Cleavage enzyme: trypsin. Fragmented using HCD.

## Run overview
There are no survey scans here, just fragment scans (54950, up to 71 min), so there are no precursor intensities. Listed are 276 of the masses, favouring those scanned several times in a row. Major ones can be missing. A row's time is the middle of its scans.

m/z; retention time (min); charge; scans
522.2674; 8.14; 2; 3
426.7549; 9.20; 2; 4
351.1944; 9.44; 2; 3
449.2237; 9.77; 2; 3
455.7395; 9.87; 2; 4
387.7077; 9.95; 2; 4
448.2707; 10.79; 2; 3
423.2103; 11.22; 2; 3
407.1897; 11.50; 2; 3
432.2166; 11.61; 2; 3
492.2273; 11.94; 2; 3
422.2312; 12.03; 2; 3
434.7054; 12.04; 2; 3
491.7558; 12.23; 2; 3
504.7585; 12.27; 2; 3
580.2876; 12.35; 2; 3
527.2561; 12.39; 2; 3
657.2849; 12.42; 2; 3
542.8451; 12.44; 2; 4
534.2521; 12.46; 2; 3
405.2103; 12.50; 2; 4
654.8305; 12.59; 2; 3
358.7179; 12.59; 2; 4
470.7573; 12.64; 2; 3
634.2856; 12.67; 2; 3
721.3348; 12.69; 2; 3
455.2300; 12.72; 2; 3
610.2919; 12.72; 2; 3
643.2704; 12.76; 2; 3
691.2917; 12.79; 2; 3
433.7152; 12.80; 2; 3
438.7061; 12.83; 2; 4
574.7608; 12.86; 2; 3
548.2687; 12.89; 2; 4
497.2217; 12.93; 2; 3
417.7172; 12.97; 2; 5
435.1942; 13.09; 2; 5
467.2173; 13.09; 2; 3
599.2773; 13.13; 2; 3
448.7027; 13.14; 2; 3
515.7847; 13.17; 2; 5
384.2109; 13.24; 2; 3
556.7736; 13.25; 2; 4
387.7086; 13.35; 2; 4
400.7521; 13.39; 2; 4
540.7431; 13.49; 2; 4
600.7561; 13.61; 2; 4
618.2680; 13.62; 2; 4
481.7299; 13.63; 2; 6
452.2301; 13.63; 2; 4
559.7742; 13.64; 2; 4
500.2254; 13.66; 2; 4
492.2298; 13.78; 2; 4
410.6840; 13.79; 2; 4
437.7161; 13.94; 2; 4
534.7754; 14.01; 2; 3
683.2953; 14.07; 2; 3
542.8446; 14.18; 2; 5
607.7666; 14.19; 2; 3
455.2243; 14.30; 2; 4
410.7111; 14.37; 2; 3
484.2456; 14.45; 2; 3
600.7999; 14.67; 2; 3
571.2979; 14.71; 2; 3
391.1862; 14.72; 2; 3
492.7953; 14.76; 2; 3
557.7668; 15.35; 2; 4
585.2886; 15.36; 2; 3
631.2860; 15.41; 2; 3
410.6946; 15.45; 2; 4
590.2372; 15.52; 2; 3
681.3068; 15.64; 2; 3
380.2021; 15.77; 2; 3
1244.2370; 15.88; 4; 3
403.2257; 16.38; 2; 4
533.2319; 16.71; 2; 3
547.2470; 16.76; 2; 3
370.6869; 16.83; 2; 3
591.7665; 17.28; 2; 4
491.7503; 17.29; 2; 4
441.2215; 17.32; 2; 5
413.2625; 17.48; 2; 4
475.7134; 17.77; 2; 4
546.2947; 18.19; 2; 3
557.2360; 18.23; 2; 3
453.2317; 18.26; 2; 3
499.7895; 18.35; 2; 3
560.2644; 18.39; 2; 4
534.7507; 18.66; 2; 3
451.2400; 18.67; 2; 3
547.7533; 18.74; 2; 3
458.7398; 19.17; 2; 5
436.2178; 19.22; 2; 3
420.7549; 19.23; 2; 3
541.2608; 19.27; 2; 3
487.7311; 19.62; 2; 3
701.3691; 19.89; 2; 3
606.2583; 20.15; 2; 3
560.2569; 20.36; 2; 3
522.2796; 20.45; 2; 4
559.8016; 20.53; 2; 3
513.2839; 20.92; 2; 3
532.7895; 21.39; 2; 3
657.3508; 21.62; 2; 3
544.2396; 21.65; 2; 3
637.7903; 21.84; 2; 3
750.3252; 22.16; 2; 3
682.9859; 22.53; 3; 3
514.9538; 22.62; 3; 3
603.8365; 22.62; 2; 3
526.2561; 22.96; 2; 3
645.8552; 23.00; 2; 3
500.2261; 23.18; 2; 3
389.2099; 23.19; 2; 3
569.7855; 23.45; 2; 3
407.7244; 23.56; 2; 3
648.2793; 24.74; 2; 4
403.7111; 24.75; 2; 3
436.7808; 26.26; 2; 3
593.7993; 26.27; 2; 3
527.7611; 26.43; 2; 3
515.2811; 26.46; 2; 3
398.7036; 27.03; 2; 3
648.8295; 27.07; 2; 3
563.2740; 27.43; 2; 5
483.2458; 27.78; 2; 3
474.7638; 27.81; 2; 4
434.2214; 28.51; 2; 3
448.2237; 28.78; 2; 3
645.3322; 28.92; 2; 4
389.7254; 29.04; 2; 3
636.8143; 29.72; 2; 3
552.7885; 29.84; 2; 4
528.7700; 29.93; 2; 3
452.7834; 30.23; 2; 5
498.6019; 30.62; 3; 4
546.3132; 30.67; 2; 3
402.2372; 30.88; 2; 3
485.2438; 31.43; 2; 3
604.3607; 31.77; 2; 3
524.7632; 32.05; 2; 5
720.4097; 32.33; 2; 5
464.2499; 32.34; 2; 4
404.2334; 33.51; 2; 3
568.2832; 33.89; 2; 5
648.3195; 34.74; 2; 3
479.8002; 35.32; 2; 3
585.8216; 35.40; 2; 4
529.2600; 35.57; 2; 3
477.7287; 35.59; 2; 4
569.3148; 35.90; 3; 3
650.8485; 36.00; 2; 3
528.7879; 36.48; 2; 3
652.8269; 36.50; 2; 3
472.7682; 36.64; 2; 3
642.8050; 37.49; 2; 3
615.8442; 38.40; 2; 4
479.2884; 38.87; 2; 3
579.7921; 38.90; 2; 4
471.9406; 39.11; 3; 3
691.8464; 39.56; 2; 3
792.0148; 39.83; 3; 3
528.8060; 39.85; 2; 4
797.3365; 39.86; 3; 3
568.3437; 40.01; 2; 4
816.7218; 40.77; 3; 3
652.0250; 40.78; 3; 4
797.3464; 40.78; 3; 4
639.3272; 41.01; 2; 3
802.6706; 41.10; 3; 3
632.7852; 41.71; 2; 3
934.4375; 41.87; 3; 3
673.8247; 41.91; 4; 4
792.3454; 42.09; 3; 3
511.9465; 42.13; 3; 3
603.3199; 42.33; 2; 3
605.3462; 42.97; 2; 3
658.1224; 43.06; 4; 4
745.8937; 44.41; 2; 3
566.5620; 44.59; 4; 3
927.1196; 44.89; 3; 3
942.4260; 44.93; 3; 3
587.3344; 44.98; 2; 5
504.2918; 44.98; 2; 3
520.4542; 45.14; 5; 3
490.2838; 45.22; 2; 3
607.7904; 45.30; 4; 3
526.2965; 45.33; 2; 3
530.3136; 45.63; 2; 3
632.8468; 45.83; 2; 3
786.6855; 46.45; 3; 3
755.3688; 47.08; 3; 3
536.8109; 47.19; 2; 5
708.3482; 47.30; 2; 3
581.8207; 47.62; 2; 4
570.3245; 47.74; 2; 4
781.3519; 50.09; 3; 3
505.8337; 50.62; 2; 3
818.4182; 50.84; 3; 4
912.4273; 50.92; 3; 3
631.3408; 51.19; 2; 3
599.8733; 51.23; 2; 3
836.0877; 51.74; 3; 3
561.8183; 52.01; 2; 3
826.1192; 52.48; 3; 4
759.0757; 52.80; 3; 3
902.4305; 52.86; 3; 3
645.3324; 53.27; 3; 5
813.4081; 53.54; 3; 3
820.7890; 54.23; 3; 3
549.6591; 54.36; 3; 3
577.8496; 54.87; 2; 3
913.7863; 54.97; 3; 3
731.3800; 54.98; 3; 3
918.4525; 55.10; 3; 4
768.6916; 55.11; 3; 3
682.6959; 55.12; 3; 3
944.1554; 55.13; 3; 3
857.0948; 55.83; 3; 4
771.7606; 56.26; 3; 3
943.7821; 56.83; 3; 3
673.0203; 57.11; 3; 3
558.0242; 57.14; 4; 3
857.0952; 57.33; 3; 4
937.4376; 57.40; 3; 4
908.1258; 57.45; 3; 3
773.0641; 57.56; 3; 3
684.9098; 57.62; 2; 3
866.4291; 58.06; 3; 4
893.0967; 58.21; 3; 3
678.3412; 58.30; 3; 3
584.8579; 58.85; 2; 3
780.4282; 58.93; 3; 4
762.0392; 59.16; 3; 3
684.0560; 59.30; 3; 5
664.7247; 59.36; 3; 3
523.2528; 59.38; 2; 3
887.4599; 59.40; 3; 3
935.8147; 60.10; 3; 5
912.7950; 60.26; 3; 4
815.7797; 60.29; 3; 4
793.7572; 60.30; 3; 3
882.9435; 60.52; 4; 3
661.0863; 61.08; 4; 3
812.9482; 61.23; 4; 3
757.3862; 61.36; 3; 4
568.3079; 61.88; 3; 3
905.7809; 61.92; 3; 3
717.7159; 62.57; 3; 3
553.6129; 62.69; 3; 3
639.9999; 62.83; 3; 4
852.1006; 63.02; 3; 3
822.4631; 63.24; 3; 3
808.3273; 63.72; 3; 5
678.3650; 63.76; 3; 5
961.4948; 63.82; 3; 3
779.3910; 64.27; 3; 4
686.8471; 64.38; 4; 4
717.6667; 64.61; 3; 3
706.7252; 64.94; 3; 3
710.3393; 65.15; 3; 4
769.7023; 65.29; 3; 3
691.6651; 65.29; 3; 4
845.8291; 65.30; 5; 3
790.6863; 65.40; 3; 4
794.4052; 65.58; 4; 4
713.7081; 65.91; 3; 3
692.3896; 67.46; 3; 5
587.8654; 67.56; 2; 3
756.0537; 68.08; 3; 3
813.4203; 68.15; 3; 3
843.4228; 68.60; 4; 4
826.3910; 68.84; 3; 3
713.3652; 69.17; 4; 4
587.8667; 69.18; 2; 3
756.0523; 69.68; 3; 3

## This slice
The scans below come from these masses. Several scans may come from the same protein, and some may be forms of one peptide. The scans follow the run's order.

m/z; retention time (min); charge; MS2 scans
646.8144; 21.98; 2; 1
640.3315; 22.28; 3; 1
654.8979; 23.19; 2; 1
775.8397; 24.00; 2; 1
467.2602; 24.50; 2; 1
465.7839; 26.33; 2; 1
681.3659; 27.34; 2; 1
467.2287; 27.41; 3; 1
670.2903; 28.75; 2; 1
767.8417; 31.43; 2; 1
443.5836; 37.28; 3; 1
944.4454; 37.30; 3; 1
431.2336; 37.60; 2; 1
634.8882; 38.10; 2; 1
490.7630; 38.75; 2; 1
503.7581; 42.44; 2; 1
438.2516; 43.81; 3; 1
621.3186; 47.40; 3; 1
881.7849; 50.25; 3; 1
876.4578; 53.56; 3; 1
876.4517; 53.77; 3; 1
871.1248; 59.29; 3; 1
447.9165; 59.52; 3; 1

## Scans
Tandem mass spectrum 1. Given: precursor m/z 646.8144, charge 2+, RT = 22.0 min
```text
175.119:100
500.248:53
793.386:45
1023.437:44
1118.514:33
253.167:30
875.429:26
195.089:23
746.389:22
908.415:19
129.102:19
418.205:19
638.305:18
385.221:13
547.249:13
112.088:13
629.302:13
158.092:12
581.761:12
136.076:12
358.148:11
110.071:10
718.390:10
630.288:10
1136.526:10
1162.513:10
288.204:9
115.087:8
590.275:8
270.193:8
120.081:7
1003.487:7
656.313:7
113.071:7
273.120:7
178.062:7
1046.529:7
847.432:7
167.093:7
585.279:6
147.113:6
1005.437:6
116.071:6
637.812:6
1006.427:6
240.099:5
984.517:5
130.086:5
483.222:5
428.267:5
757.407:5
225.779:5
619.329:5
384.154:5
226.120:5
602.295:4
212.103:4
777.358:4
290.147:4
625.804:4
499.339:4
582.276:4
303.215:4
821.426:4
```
Plausible peptides: {"LRDDFVEQDR": "firm"}
Peak assignments: 112.09 R-NH3 immonium, 120.08 F immonium, 158.09 y1-NH3, 175.12 y1, 253.17 b2-NH3, 270.19 b2, 273.12 y2-NH3, 290.15 y2, 385.22 b3, 418.21 y3, 483.22 b4-NH3, 500.25 b4, 547.25 y4, 581.76 y9-NH3 2+, 590.28 y9 2+, 629.30 b5-H2O, 630.29 b5-NH3, 637.81 p-H2O 2+, 638.31 p-NH3 2+, 718.39 a6, 746.39 b6, 793.39 y6, 847.43 a7, 875.43 b7, 908.42 y7, 1003.49 b8, 1005.44 y8-H2O, 1023.44 y8, 1118.51 b9, 1162.51 y9-NH3

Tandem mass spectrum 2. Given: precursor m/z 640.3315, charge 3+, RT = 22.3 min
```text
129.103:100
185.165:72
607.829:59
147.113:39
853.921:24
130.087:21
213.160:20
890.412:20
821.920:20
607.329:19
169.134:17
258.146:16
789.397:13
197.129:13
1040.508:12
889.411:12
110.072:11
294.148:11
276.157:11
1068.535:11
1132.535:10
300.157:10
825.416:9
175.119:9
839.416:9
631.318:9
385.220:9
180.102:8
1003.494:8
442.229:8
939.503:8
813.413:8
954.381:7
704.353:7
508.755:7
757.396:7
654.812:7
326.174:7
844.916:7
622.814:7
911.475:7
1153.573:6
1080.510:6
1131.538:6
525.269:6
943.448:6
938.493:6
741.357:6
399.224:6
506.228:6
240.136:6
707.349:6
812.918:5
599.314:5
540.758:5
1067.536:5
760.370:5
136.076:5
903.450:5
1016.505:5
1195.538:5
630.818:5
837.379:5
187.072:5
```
Plausible peptides: {"LVEGLVLDHGSRHPDM[Oxidation]K": "firm"}
Peak assignments: 110.07 H immonium, 129.10 y1-H2O, 130.09 y1-NH3, 147.11 y1, 185.17 a2, 213.16 b2, 294.15 y2, 300.16 EGL internal, 399.22 b4, 442.23 y4-CH4SO, 506.23 y4, 508.76 y9-CH4SO 2+, 540.76 y9 2+, 622.81 y11-CH4SO 2+, 654.81 y11 2+, 704.35 y12 2+, 757.40 y14-CH4SO 2+, 789.40 y14 2+, 813.41 b15 2+, 821.92 y15-CH4SO 2+, 844.92 y15-H2O 2+, 853.92 y15 2+, 903.45 y16 2+, 943.45 y8, 1016.51 y9-CH4SO, 1080.51 y9, 1131.54 y10-CH4SO, 1195.54 y10

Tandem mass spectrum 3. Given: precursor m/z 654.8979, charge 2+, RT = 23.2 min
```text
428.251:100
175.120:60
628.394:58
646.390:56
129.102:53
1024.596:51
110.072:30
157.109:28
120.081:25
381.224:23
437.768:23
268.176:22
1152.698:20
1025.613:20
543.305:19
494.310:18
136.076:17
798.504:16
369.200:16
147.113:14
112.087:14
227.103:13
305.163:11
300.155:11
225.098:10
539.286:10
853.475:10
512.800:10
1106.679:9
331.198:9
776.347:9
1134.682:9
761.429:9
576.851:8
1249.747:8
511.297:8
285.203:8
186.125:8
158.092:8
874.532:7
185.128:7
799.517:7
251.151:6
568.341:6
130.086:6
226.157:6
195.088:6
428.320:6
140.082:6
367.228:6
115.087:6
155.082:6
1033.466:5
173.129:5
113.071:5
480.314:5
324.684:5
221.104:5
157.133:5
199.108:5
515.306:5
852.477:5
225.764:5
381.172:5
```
Plausible peptides: {"RKPEHIIIFR": "firm"}
Peak assignments: 110.07 H immonium, 112.09 R-NH3 immonium, 120.08 F immonium, 157.11 y1-H2O, 158.09 y1-NH3, 175.12 y1, 199.11 PE-CO internal, 226.16 KP internal, 227.10 PE internal, 251.15 HI internal, 268.18 b2-NH3, 285.20 b2, 305.16 y2-NH3, 324.68 b5 2+, 381.22 b6 2+, 437.77 b7 2+, 494.31 b8 2+, 511.30 b4, 512.80 y8 2+, 568.34 y9-NH3 2+, 576.85 y9 2+, 646.39 p-NH3 2+, 761.43 b6, 798.50 y6, 874.53 b7, 1024.60 y8, 1106.68 a9, 1134.68 b9, 1152.70 y9

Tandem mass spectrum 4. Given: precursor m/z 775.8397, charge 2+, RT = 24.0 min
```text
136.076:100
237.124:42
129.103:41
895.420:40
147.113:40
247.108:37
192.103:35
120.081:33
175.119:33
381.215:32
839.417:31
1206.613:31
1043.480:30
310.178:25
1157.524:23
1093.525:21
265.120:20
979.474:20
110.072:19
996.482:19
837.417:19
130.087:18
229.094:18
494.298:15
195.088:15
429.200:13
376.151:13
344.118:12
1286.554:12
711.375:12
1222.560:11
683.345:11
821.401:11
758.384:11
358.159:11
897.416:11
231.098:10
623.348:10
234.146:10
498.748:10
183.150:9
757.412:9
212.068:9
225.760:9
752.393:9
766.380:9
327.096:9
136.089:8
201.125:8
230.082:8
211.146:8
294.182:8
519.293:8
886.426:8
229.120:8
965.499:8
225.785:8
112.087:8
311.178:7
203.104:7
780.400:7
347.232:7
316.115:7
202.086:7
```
Plausible peptides: {"YTENGM[Oxidation]SEELAYK": "firm"}
Peak assignments: 129.10 y1-H2O, 130.09 y1-NH3, 136.08 Y immonium, 147.11 y1, 203.10 TE-CO internal, 231.10 TE internal, 237.12 a2, 247.11 b2-H2O, 265.12 b2, 310.18 y2, 376.15 b3-H2O, 381.22 y3, 494.30 y4, 623.35 y5, 752.39 y6, 821.40 y7-H2O, 839.42 y7, 979.47 y9-CH4SO, 1043.48 y9, 1093.53 y10-CH4SO, 1157.52 y10, 1222.56 y11-CH4SO, 1286.55 y11

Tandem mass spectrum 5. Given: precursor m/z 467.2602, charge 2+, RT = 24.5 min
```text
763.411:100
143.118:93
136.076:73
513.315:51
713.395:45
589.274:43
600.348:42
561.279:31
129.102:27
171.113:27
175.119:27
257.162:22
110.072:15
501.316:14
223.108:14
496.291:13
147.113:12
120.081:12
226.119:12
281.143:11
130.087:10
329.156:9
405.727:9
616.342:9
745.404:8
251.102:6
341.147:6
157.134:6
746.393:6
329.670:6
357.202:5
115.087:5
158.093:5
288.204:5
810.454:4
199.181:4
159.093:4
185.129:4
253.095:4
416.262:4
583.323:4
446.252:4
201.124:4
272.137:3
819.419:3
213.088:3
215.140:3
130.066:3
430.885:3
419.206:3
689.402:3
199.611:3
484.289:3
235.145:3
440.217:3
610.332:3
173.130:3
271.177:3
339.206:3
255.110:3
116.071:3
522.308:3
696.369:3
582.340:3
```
Plausible peptides: {"AVYSPQLR": "firm"}
Peak assignments: 136.08 Y immonium, 143.12 a2, 158.09 y1-NH3, 171.11 b2, 175.12 y1, 223.11 YS-CO internal, 226.12 PQ internal, 251.10 YS internal, 257.16 y4 2+, 271.18 y2-NH3, 288.20 y2, 339.21 PQL internal, 416.26 y3, 496.29 y4-NH3, 513.32 y4, 582.34 y5-H2O, 583.32 y5-NH3, 600.35 y5, 745.40 y6-H2O, 763.41 y6

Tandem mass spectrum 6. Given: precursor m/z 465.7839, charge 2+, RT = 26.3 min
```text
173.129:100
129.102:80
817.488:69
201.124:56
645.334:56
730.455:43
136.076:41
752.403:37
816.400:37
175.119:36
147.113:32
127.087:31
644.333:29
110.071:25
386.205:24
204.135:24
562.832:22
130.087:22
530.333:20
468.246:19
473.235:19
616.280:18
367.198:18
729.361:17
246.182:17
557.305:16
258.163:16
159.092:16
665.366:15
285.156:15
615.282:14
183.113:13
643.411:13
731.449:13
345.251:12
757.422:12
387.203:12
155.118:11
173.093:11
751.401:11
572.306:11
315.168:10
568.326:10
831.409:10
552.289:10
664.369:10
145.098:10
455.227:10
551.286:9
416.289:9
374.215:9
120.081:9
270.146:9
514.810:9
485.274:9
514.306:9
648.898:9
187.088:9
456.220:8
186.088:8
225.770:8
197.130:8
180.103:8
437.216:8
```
Plausible peptides: {"ISSINAVVK": "firm"}
Peak assignments: 129.10 y1-H2O, 130.09 y1-NH3, 147.11 y1, 173.13 a2, 183.11 b2-H2O, 201.12 b2, 246.18 y2, 270.15 b3-H2O, 285.16 NAV internal, 315.17 SIN internal, 345.25 y3, 386.21 SINA internal, 416.29 y4, 530.33 y5, 643.41 y6, 730.46 y7, 817.49 y8

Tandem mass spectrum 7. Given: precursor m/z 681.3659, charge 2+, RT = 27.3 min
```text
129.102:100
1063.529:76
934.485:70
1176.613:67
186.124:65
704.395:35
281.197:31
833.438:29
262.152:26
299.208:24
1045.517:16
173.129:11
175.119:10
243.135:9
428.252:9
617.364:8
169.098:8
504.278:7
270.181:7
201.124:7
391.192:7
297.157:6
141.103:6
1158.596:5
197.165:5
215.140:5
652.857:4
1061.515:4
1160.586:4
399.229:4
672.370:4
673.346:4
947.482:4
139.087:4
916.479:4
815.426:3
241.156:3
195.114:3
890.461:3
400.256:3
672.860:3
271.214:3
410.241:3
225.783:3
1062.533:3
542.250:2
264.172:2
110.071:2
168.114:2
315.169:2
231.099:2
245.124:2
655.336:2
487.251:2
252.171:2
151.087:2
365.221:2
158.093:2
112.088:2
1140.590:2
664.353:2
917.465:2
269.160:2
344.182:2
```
Plausible peptides: {"GKLETESLLESR": "firm"}
Peak assignments: 112.09 R-NH3 immonium, 158.09 y1-NH3, 168.11 b2-H2O, 169.10 b2-NH3, 173.13 SL-CO internal, 175.12 y1, 186.12 b2, 201.12 SL internal, 215.14 LE-CO internal, 231.10 ET internal, 243.14 LE internal, 245.12 y2-NH3, 262.15 y2, 271.21 a3, 281.20 b3-H2O, 299.21 b3, 344.18 LET internal, 391.19 y3, 400.26 a4, 410.24 b4-H2O, 428.25 b4, 487.25 y4-NH3, 504.28 y4, 617.36 y5, 652.86 y11 2+, 672.37 p-H2O 2+, 672.86 p-NH3 2+, 704.40 y6, 815.43 y7-H2O, 833.44 y7, 916.48 y8-H2O, 917.47 y8-NH3, 934.49 y8, 1045.52 y9-H2O, 1063.53 y9, 1158.60 y10-H2O, 1176.61 y10

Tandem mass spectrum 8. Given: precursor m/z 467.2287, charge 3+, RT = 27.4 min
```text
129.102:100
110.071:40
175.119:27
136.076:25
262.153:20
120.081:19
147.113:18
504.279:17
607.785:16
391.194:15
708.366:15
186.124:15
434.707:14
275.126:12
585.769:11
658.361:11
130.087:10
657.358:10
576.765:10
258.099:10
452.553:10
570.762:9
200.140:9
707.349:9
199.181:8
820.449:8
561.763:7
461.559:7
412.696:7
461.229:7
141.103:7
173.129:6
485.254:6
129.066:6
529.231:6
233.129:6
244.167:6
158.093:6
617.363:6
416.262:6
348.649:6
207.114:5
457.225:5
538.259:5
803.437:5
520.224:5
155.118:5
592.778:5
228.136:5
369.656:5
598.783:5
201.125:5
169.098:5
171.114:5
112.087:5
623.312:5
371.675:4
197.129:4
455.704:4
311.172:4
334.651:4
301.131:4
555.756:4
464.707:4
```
Against scan 7, this peptide measures about 37.95 Da heavier. The peaks in common include scan 7's b2, y1, y2, y3, y4 and y5.
Plausible peptides: {"GKLETESLLESR and a calcium ion in place of two protons (+37.947 Da), position not fixed by the fragments": "good"}
Peak assignments: 112.09 R-NH3 immonium, 141.10 b3-H2O 2+, 158.09 y1-NH3, 169.10 b2-NH3, 175.12 y1, 186.12 b2, 262.15 y2, 348.65 b6 2+, 391.19 y3, 461.23 p-H2O 3+, 461.56 p-NH3 3+, 504.28 y4, 598.78 y10-H2O 2+, 607.79 y10 2+, 617.36 y5

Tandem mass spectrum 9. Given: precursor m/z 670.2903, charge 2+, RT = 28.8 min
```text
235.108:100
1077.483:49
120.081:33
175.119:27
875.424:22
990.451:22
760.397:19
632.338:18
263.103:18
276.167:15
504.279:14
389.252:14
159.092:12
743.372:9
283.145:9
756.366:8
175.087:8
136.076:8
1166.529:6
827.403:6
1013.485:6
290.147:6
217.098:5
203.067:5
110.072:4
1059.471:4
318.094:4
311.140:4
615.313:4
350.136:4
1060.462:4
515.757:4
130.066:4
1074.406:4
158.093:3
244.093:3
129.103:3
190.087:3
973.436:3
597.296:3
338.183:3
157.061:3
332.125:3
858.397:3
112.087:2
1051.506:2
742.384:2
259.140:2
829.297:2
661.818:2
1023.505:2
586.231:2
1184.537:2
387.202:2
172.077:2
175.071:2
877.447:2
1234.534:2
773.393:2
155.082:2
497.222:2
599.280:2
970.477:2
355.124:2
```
Plausible peptides: {"DFSDDQQDITR": "firm"}
Peak assignments: 112.09 R-NH3 immonium, 120.08 F immonium, 158.09 y1-NH3, 175.07 SD-CO internal, 175.12 y1, 203.07 SD internal, 235.11 a2, 244.09 DQ internal, 259.14 y2-NH3, 263.10 b2, 276.17 y2, 318.09 SDD internal, 332.13 b3-H2O, 350.14 b3, 389.25 y3, 504.28 y4, 615.31 y5-NH3, 632.34 y5, 742.38 y6-H2O, 743.37 y6-NH3, 760.40 y6, 858.40 y7-NH3, 875.42 y7, 990.45 y8, 1059.47 y9-H2O, 1060.46 y9-NH3, 1077.48 y9

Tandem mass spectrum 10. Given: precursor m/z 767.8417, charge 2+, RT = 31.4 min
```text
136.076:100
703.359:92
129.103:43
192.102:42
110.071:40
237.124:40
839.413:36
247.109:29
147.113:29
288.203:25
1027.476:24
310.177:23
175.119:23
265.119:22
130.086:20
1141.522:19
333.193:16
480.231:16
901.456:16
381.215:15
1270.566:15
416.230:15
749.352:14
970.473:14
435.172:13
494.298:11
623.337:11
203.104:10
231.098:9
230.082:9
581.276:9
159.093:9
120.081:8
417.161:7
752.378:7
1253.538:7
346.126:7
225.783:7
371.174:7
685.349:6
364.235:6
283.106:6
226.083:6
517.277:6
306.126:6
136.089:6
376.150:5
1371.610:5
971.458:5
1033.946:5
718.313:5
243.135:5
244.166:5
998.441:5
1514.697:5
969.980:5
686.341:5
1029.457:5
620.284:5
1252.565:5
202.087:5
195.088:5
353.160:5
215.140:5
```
Compared with scan 4, this peptide measures about 16.00 Da lighter. Shared peaks include scan 4's b2, y1, y2, y3, y4, y5, y6 and y7. Shifted by that mass: scan 4's y9 to 1027.48, y10 to 1141.52, y11 to 1270.57.
Plausible peptides: {"YTENGMSEELAYK": "firm"}
Peak assignments: 129.10 y1-H2O, 130.09 y1-NH3, 136.08 Y immonium, 147.11 y1, 203.10 TE-CO internal, 215.14 EL-CO internal, 231.10 TE internal, 237.12 a2, 243.14 EL internal, 247.11 b2-H2O, 265.12 b2, 310.18 y2, 346.13 SEE internal, 376.15 b3-H2O, 381.22 y3, 494.30 y4, 623.34 y5, 752.38 y6, 839.41 y7, 1027.48 y9, 1141.52 y10, 1252.57 y11-H2O, 1253.54 y11-NH3, 1270.57 y11, 1371.61 y12

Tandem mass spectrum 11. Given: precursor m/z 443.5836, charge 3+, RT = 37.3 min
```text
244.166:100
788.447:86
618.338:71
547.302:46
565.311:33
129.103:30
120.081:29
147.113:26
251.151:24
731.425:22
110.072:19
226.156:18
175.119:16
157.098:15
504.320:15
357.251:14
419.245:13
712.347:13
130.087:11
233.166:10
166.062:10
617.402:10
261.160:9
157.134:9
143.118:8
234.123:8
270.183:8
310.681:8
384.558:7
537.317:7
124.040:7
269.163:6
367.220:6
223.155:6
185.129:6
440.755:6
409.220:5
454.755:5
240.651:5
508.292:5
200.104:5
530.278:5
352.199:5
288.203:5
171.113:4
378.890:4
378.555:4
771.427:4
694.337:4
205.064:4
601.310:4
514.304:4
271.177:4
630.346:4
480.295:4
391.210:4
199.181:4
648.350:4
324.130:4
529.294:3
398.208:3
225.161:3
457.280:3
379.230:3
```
Plausible peptides: {"LHTGVGM[Oxidation]IFLPK": "firm"}
Peak assignments: 110.07 H immonium, 120.08 F immonium, 129.10 y1-H2O, 130.09 y1-NH3, 147.11 y1, 205.06 GM[Oxidation] internal, 223.16 a2, 226.16 y2-H2O, 233.17 IF-CO internal, 244.17 y2, 251.15 b2, 261.16 IF internal, 352.20 b3, 357.25 y3, 391.21 b4-H2O, 409.22 b4, 480.30 a5, 504.32 y4, 508.29 b5, 537.32 a6, 547.30 b6-H2O, 565.31 b6, 617.40 y5, 648.35 b7-CH4SO, 694.34 b7-H2O, 712.35 b7
Looks chimeric with: VGLAQMLR (2+, m/z 444.26): 157.10 b2, 175.12 y1, 270.18 b3, 288.20 y2, 419.25 y3, 618.34 y5, 731.43 y6, 788.45 y7

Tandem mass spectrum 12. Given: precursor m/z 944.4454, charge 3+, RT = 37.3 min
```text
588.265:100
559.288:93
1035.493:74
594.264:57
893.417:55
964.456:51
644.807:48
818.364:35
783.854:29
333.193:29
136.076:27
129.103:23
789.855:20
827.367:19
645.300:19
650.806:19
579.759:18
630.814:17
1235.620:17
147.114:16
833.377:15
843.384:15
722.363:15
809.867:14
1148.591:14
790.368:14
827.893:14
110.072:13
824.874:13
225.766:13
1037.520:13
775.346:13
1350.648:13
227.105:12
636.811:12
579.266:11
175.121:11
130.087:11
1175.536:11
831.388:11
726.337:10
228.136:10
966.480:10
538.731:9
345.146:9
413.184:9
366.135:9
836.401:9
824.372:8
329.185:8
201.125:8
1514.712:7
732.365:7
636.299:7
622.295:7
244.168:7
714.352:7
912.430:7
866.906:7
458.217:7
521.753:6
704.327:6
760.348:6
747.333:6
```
Plausible peptides: {"VGGTNHSHATKDLYDSIAAGNYPEWK": "good"}
Peak assignments: 110.07 H immonium, 129.10 a2, 130.09 y1-NH3, 136.08 Y immonium, 147.11 y1, 201.13 SI internal, 227.11 PE internal, 333.19 y2, 366.14 YDS internal, 413.18 PEW internal, 559.29 y4, 704.33 y5-H2O, 722.36 y5, 732.37 b14-H2O 2+, 789.86 b15-H2O 2+, 790.37 b8, 833.38 b16-H2O 2+, 836.40 y6, 843.38 b9-H2O, 893.42 y7, 964.46 y8, 1035.49 y9, 1148.59 y10, 1235.62 y11, 1350.65 y12

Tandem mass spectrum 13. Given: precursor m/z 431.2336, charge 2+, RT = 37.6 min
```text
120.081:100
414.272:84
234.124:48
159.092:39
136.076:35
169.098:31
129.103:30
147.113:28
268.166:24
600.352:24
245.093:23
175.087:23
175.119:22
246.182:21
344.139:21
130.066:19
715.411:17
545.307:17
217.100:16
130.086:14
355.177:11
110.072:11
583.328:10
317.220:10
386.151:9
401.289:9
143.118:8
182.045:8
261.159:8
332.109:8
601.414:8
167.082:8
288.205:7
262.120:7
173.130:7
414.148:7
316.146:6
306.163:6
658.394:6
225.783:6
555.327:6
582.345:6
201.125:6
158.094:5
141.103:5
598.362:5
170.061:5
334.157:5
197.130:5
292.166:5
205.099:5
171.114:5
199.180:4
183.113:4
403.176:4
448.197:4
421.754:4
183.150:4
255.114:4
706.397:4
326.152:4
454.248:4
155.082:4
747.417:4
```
Plausible peptides: {"NFWPAVK": "firm"}
Peak assignments: 120.08 F immonium, 129.10 y1-H2O, 130.09 y1-NH3, 141.10 PA-CO internal, 143.12 AV-CO internal, 147.11 y1, 159.09 W immonium, 169.10 PA internal, 171.11 AV internal, 234.12 a2, 245.09 b2-NH3, 246.18 y2, 262.12 b2, 268.17 PAV internal, 292.17 y5-NH3 2+, 306.16 FW-CO internal, 317.22 y3, 334.16 FW internal, 355.18 WPA internal, 414.27 y4, 448.20 b3, 454.25 WPAV internal, 583.33 y5-NH3, 600.35 y5, 747.42 y6

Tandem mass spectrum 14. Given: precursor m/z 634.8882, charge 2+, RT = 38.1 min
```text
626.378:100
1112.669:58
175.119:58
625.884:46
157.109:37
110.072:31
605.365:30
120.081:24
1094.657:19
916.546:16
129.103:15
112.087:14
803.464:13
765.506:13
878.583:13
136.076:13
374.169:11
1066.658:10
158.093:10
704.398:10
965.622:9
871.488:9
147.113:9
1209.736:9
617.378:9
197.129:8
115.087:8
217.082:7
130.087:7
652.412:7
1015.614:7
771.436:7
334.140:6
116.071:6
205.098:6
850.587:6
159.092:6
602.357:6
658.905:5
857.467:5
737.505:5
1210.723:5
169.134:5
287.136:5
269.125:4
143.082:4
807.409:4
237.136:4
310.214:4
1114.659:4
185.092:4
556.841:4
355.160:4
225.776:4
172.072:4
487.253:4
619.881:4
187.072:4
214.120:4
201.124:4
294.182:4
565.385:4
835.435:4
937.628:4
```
Plausible peptides: {"RPVIVSILSER": "firm"}
Peak assignments: 112.09 R-NH3 immonium, 157.11 y1-H2O, 158.09 y1-NH3, 169.13 PV-CO internal, 175.12 y1, 197.13 PV internal, 201.12 SI internal, 217.08 SE internal, 237.14 b2-NH3, 287.14 y2-NH3, 310.21 PVI internal, 374.17 y3-NH3, 487.25 y4-NH3, 556.84 y10 2+, 565.39 b5, 625.88 p-H2O 2+, 626.38 p-NH3 2+, 652.41 b6, 704.40 y6, 737.51 a7, 765.51 b7, 803.46 y7, 850.59 a8, 878.58 b8, 916.55 y8, 937.63 a9, 965.62 b9, 1015.61 y9, 1066.66 a10, 1094.66 b10, 1112.67 y10

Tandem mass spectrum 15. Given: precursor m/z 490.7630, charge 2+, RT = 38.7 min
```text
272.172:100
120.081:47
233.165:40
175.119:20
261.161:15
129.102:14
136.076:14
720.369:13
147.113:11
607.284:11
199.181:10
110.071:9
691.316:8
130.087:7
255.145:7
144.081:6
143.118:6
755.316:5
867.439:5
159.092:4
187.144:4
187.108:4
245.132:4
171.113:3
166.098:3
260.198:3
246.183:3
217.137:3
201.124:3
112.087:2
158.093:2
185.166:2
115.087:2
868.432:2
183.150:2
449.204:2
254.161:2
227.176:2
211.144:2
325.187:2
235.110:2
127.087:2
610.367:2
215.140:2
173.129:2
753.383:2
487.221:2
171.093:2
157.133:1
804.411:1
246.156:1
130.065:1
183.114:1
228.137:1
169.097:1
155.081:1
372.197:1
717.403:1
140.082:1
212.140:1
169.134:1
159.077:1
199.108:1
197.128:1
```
Plausible peptides: {"IFIGYDPR": "good"}
Peak assignments: 112.09 R-NH3 immonium, 120.08 F immonium, 136.08 Y immonium, 143.12 IG-CO internal, 158.09 y1-NH3, 171.11 IG internal, 175.12 y1, 233.17 a2, 254.16 y2-H2O, 255.15 y2-NH3, 261.16 b2, 272.17 y2, 449.20 IGYD internal, 607.28 y5, 720.37 y6, 867.44 y7

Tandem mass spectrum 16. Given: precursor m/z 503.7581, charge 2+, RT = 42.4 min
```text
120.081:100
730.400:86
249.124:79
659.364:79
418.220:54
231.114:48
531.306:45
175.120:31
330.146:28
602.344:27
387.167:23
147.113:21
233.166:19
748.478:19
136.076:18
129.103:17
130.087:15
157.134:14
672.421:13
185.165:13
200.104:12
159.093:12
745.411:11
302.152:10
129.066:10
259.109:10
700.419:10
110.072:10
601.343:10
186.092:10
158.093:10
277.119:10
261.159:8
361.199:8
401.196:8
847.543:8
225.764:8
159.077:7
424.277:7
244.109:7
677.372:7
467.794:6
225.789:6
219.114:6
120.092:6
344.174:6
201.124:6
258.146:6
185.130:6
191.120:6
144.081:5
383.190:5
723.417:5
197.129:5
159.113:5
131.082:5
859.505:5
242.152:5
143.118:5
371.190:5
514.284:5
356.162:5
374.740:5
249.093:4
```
Plausible peptides: {"EFAGALGWR": "firm"}
Peak assignments: 120.08 F immonium, 129.07 AG internal, 157.13 AL-CO internal, 158.09 y1-NH3, 159.09 W immonium, 175.12 y1, 185.13 AL internal, 191.12 FA-CO internal, 200.10 AGA internal, 219.11 FA internal, 242.15 GAL internal, 244.11 GW internal, 249.12 a2, 259.11 b2-H2O, 277.12 b2, 330.15 b3-H2O, 344.17 y2-NH3, 361.20 y2, 387.17 b4-H2O, 401.20 y3-NH3, 418.22 y3, 531.31 y4, 602.34 y5, 659.36 y6, 730.40 y7

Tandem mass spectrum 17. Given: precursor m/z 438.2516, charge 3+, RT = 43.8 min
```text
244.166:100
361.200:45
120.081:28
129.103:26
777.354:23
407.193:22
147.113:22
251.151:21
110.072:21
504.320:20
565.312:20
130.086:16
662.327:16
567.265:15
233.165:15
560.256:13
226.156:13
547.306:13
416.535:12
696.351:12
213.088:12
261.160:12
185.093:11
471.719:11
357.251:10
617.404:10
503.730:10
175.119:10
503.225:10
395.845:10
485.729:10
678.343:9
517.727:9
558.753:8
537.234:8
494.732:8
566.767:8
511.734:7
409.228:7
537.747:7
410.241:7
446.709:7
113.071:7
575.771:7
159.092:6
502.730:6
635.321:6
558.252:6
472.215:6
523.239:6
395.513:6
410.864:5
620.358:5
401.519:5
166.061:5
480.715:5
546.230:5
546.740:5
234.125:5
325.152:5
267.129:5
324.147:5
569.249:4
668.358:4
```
Compared with scan 11, this peptide measures about 16.00 Da lighter. Shared peaks include that scan's b2, b6, y1, y2, y3, y4 and y5. Shifted by that mass: scan 11's b7 to 696.35.
Plausible peptides: {"LHTGVGMIFLPK": "firm"}
Peak assignments: 110.07 H immonium, 120.08 F immonium, 129.10 y1-H2O, 130.09 y1-NH3, 147.11 y1, 226.16 y2-H2O, 244.17 y2, 251.15 b2, 357.25 y3, 504.32 y4, 547.31 b6-H2O, 565.31 b6, 617.40 y5, 668.36 a7, 678.34 b7-H2O, 696.35 b7

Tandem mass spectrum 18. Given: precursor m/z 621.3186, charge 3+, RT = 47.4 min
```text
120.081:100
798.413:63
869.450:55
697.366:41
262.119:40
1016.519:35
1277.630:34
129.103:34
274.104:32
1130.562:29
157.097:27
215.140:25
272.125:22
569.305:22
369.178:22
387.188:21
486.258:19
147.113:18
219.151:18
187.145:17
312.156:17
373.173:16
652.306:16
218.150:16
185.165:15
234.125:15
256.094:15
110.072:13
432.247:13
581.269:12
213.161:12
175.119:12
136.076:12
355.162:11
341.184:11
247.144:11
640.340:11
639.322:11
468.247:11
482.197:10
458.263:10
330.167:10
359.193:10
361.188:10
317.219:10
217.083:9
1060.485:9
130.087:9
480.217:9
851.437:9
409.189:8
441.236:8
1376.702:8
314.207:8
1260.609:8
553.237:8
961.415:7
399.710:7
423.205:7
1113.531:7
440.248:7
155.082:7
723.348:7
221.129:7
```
Plausible peptides: {"VGDTLVFNFATGAHDVAK": "firm"}
Peak assignments: 110.07 H immonium, 120.08 F immonium, 129.10 a2, 130.09 y1-NH3, 147.11 y1, 157.10 b2, 185.17 LV-CO internal, 187.15 TL-CO internal, 213.16 LV internal, 215.14 TL internal, 217.08 DT internal, 218.15 y2, 219.15 VF-CO internal, 234.13 FN-CO internal, 247.14 VF internal, 256.09 GDT-H2O internal, 262.12 FN internal, 272.13 b3, 274.10 GDT internal, 312.16 DTL-H2O internal, 314.21 TLV internal, 317.22 y3, 330.17 DTL internal, 355.16 b4-H2O, 361.19 VFN internal, 373.17 b4, 387.19 GDTL internal, 399.71 y8 2+, 409.19 FNF internal, 432.25 y4, 458.26 a5, 468.25 b5-H2O, 486.26 b5, 569.31 y5, 639.32 y12 2+, 640.34 y6, 697.37 y7, 798.41 y8, 851.44 y9-H2O, 869.45 y9, 1016.52 y10, 1113.53 y11-NH3, 1130.56 y11, 1260.61 y12-NH3, 1277.63 y12, 1376.70 y13

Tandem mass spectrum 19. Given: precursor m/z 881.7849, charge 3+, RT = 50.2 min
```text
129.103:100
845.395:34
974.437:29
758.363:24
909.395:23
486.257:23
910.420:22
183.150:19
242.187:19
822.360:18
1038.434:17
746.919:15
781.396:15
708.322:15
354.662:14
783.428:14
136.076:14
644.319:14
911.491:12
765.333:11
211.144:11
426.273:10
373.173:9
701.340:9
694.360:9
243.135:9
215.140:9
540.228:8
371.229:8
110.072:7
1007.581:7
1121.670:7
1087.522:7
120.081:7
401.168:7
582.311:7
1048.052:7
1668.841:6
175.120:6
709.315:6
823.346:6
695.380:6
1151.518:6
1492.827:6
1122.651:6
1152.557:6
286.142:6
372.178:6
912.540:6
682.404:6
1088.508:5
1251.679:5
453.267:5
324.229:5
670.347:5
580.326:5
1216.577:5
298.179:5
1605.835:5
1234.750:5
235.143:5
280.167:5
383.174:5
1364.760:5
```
Plausible peptides: {"IKEDPSLKPILEEIESGGPAAM[Oxidation]M[Oxidation]R": "firm"}
Peak assignments: 175.12 y1, 242.19 b2, 280.17 PSL-H2O internal, 298.18 PSL internal, 324.23 PIL internal, 354.66 y6 2+, 371.23 b3, 372.18 LEE internal, 373.17 KED internal, 383.17 y7 2+, 426.27 PSLK internal, 486.26 b4, 540.23 y4, 582.31 PILEE internal, 644.32 y6-CH4SO, 670.35 b6, 682.40 b12 2+, 701.34 y7-CH4SO, 708.32 y6, 746.92 b13 2+, 758.36 y8-CH4SO, 765.33 y7, 783.43 b7, 822.36 y8, 845.40 y9-CH4SO, 909.40 y9, 911.49 b16 2+, 974.44 y10-CH4SO, 1038.43 y10, 1087.52 y11-CH4SO, 1121.67 b10, 1151.52 y11, 1234.75 b11, 1492.83 b13, 1668.84 y16-CH4SO

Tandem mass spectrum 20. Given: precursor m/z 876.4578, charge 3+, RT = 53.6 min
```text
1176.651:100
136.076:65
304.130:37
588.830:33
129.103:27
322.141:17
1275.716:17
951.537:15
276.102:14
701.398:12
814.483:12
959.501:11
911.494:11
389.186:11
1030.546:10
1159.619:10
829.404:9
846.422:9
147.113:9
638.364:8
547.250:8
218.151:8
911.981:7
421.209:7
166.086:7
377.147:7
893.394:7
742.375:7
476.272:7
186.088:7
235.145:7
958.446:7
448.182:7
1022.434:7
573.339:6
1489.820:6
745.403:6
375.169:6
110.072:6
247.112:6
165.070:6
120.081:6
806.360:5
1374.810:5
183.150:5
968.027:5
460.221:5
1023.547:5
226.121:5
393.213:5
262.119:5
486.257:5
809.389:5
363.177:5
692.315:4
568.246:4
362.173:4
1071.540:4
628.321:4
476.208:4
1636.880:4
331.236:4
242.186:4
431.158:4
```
Compared with scan 19, the neutral mass is about 15.98 Da lighter. The peaks in common include that scan's b2, b4 and b16 2+. Shifted by that mass: that scan's y8 to 806.36, y9 to 893.39, y10 to 1022.43.
Plausible peptides: {"IKEDPSLKPILEEIESGGPAAM[Oxidation]MR": "tentative", "IKEDPSLKPILEEIESGGPAAMM[Oxidation]R": "tentative"}
Peak assignments (top candidate): 242.19 b2, 375.17 y7 2+, 486.26 b4, 628.32 y6-CH4SO, 692.32 y6, 806.36 y8, 893.39 y9, 911.49 b16 2+, 959.50 b18-H2O 2+, 1022.43 y10, 1071.54 y20 2+

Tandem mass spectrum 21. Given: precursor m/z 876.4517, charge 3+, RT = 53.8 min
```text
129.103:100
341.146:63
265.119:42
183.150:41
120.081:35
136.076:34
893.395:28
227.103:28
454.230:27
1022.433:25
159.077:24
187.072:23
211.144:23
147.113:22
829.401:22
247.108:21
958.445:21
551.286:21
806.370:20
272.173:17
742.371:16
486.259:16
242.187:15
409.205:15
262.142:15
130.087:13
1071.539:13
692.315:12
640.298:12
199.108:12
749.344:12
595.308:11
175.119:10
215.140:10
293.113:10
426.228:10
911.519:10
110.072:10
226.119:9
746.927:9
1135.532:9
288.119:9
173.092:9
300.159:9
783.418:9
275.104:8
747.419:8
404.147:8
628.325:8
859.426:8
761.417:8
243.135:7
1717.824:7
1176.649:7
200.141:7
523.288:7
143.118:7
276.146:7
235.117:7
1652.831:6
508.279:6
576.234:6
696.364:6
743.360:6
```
Compared with scan 19, the neutral mass is about 16.00 Da lighter. The peaks in common include scan 19's b2, b4, b7, b13 2+ and y1. Moved by the same mass: scan 19's y6 to 692.32, y7 to 749.34, y8 to 806.37, y9 to 893.40, y10 to 1022.43.
Plausible peptides: {"IKEDPSLKPILEEIESGGPAAM[Oxidation]MR": "tentative", "IKEDPSLKPILEEIESGGPAAMM[Oxidation]R": "tentative"}
Peak assignments (top candidate): 175.12 y1, 226.12 GPA internal, 227.10 y3 2+, 235.12 b4-NH3 2+, 242.19 b2, 486.26 b4, 628.33 y6-CH4SO, 692.32 y6, 742.37 y8-CH4SO, 746.93 b13 2+, 749.34 y7, 783.42 b7, 806.37 y8, 829.40 y9-CH4SO, 893.40 y9, 911.52 b8, 958.45 y10-CH4SO, 1022.43 y10, 1071.54 y20 2+, 1135.53 y11, 1652.83 y16-CH4SO

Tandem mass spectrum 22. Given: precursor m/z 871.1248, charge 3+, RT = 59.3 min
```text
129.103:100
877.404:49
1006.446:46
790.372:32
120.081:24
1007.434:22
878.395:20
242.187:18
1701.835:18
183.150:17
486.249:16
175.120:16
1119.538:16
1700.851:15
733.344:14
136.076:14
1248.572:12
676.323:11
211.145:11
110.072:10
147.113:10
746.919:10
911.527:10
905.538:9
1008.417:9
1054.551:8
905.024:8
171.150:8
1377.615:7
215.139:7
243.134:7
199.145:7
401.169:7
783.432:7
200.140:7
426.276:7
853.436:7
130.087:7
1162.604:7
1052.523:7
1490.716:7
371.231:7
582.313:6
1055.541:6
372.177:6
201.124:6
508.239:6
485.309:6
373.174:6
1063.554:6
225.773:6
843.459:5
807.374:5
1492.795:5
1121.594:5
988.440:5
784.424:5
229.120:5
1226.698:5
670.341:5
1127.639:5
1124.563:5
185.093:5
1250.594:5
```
Compared with scan 19, this peptide measures about 31.98 Da lighter. Recurring here: scan 19's b2, b3, b6, b7, b13 2+ and y1. Moved by the same mass: that scan's y4 to 508.24, y7 to 733.34, y8 to 790.37, y9 to 877.40, y10 to 1006.45.
Plausible peptides: {"IKEDPSLKPILEEIESGGPAAMMR": "firm"}
Peak assignments: 175.12 y1, 183.15 PI-CO internal, 185.09 PS internal, 201.12 SL internal, 211.15 PI internal, 215.14 LE-CO internal, 242.19 b2, 243.13 LE internal, 371.23 b3, 372.18 LEE internal, 373.17 KED internal, 508.24 y4, 582.31 PILEE internal, 670.34 b6, 676.32 y6, 733.34 y7, 746.92 b13 2+, 783.43 b7, 790.37 y8, 877.40 y9, 911.53 b8, 988.44 y10-H2O, 1006.45 y10, 1054.55 y20-H2O 2+, 1063.55 y20 2+, 1119.54 y11, 1248.57 y12, 1377.62 y13, 1490.72 y14, 1700.85 y16

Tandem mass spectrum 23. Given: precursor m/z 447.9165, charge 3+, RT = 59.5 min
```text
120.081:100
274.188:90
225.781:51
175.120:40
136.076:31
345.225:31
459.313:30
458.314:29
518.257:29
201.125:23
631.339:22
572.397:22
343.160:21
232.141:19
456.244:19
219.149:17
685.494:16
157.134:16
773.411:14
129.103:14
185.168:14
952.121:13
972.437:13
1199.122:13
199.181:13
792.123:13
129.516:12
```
Plausible peptides: {"LDNLIAAIEDVR": "firm"}
Peak assignments: 175.12 y1, 201.13 a2, 274.19 y2, 343.16 b3, 456.24 b4, 518.26 y4, 631.34 y5, 773.41 y7

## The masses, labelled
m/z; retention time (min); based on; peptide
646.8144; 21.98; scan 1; LRDDFVEQDR
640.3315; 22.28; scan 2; LVEGLVLDHGSRHPDM[Oxidation]K
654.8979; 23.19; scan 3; RKPEHIIIFR
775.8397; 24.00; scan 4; YTENGM[Oxidation]SEELAYK
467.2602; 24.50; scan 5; AVYSPQLR
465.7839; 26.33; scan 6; ISSINAVVK
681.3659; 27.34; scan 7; GKLETESLLESR
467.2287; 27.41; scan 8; GKLETESLLESR and a calcium ion in place of two protons (+37.947 Da), position not fixed by the fragments
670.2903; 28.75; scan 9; DFSDDQQDITR
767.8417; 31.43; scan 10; YTENGMSEELAYK
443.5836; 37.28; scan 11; LHTGVGM[Oxidation]IFLPK
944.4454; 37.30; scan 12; VGGTNHSHATKDLYDSIAAGNYPEWK
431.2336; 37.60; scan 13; NFWPAVK
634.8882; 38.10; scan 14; RPVIVSILSER
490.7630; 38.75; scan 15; IFIGYDPR
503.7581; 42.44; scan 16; EFAGALGWR
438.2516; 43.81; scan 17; LHTGVGMIFLPK
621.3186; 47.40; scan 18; VGDTLVFNFATGAHDVAK
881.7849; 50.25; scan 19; IKEDPSLKPILEEIESGGPAAM[Oxidation]M[Oxidation]R
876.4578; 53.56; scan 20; IKEDPSLKPILEEIESGGPAAM[Oxidation]MR (site uncertain)
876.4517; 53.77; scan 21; IKEDPSLKPILEEIESGGPAAM[Oxidation]MR (site uncertain)
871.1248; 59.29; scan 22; IKEDPSLKPILEEIESGGPAAMMR
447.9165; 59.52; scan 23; LDNLIAAIEDVR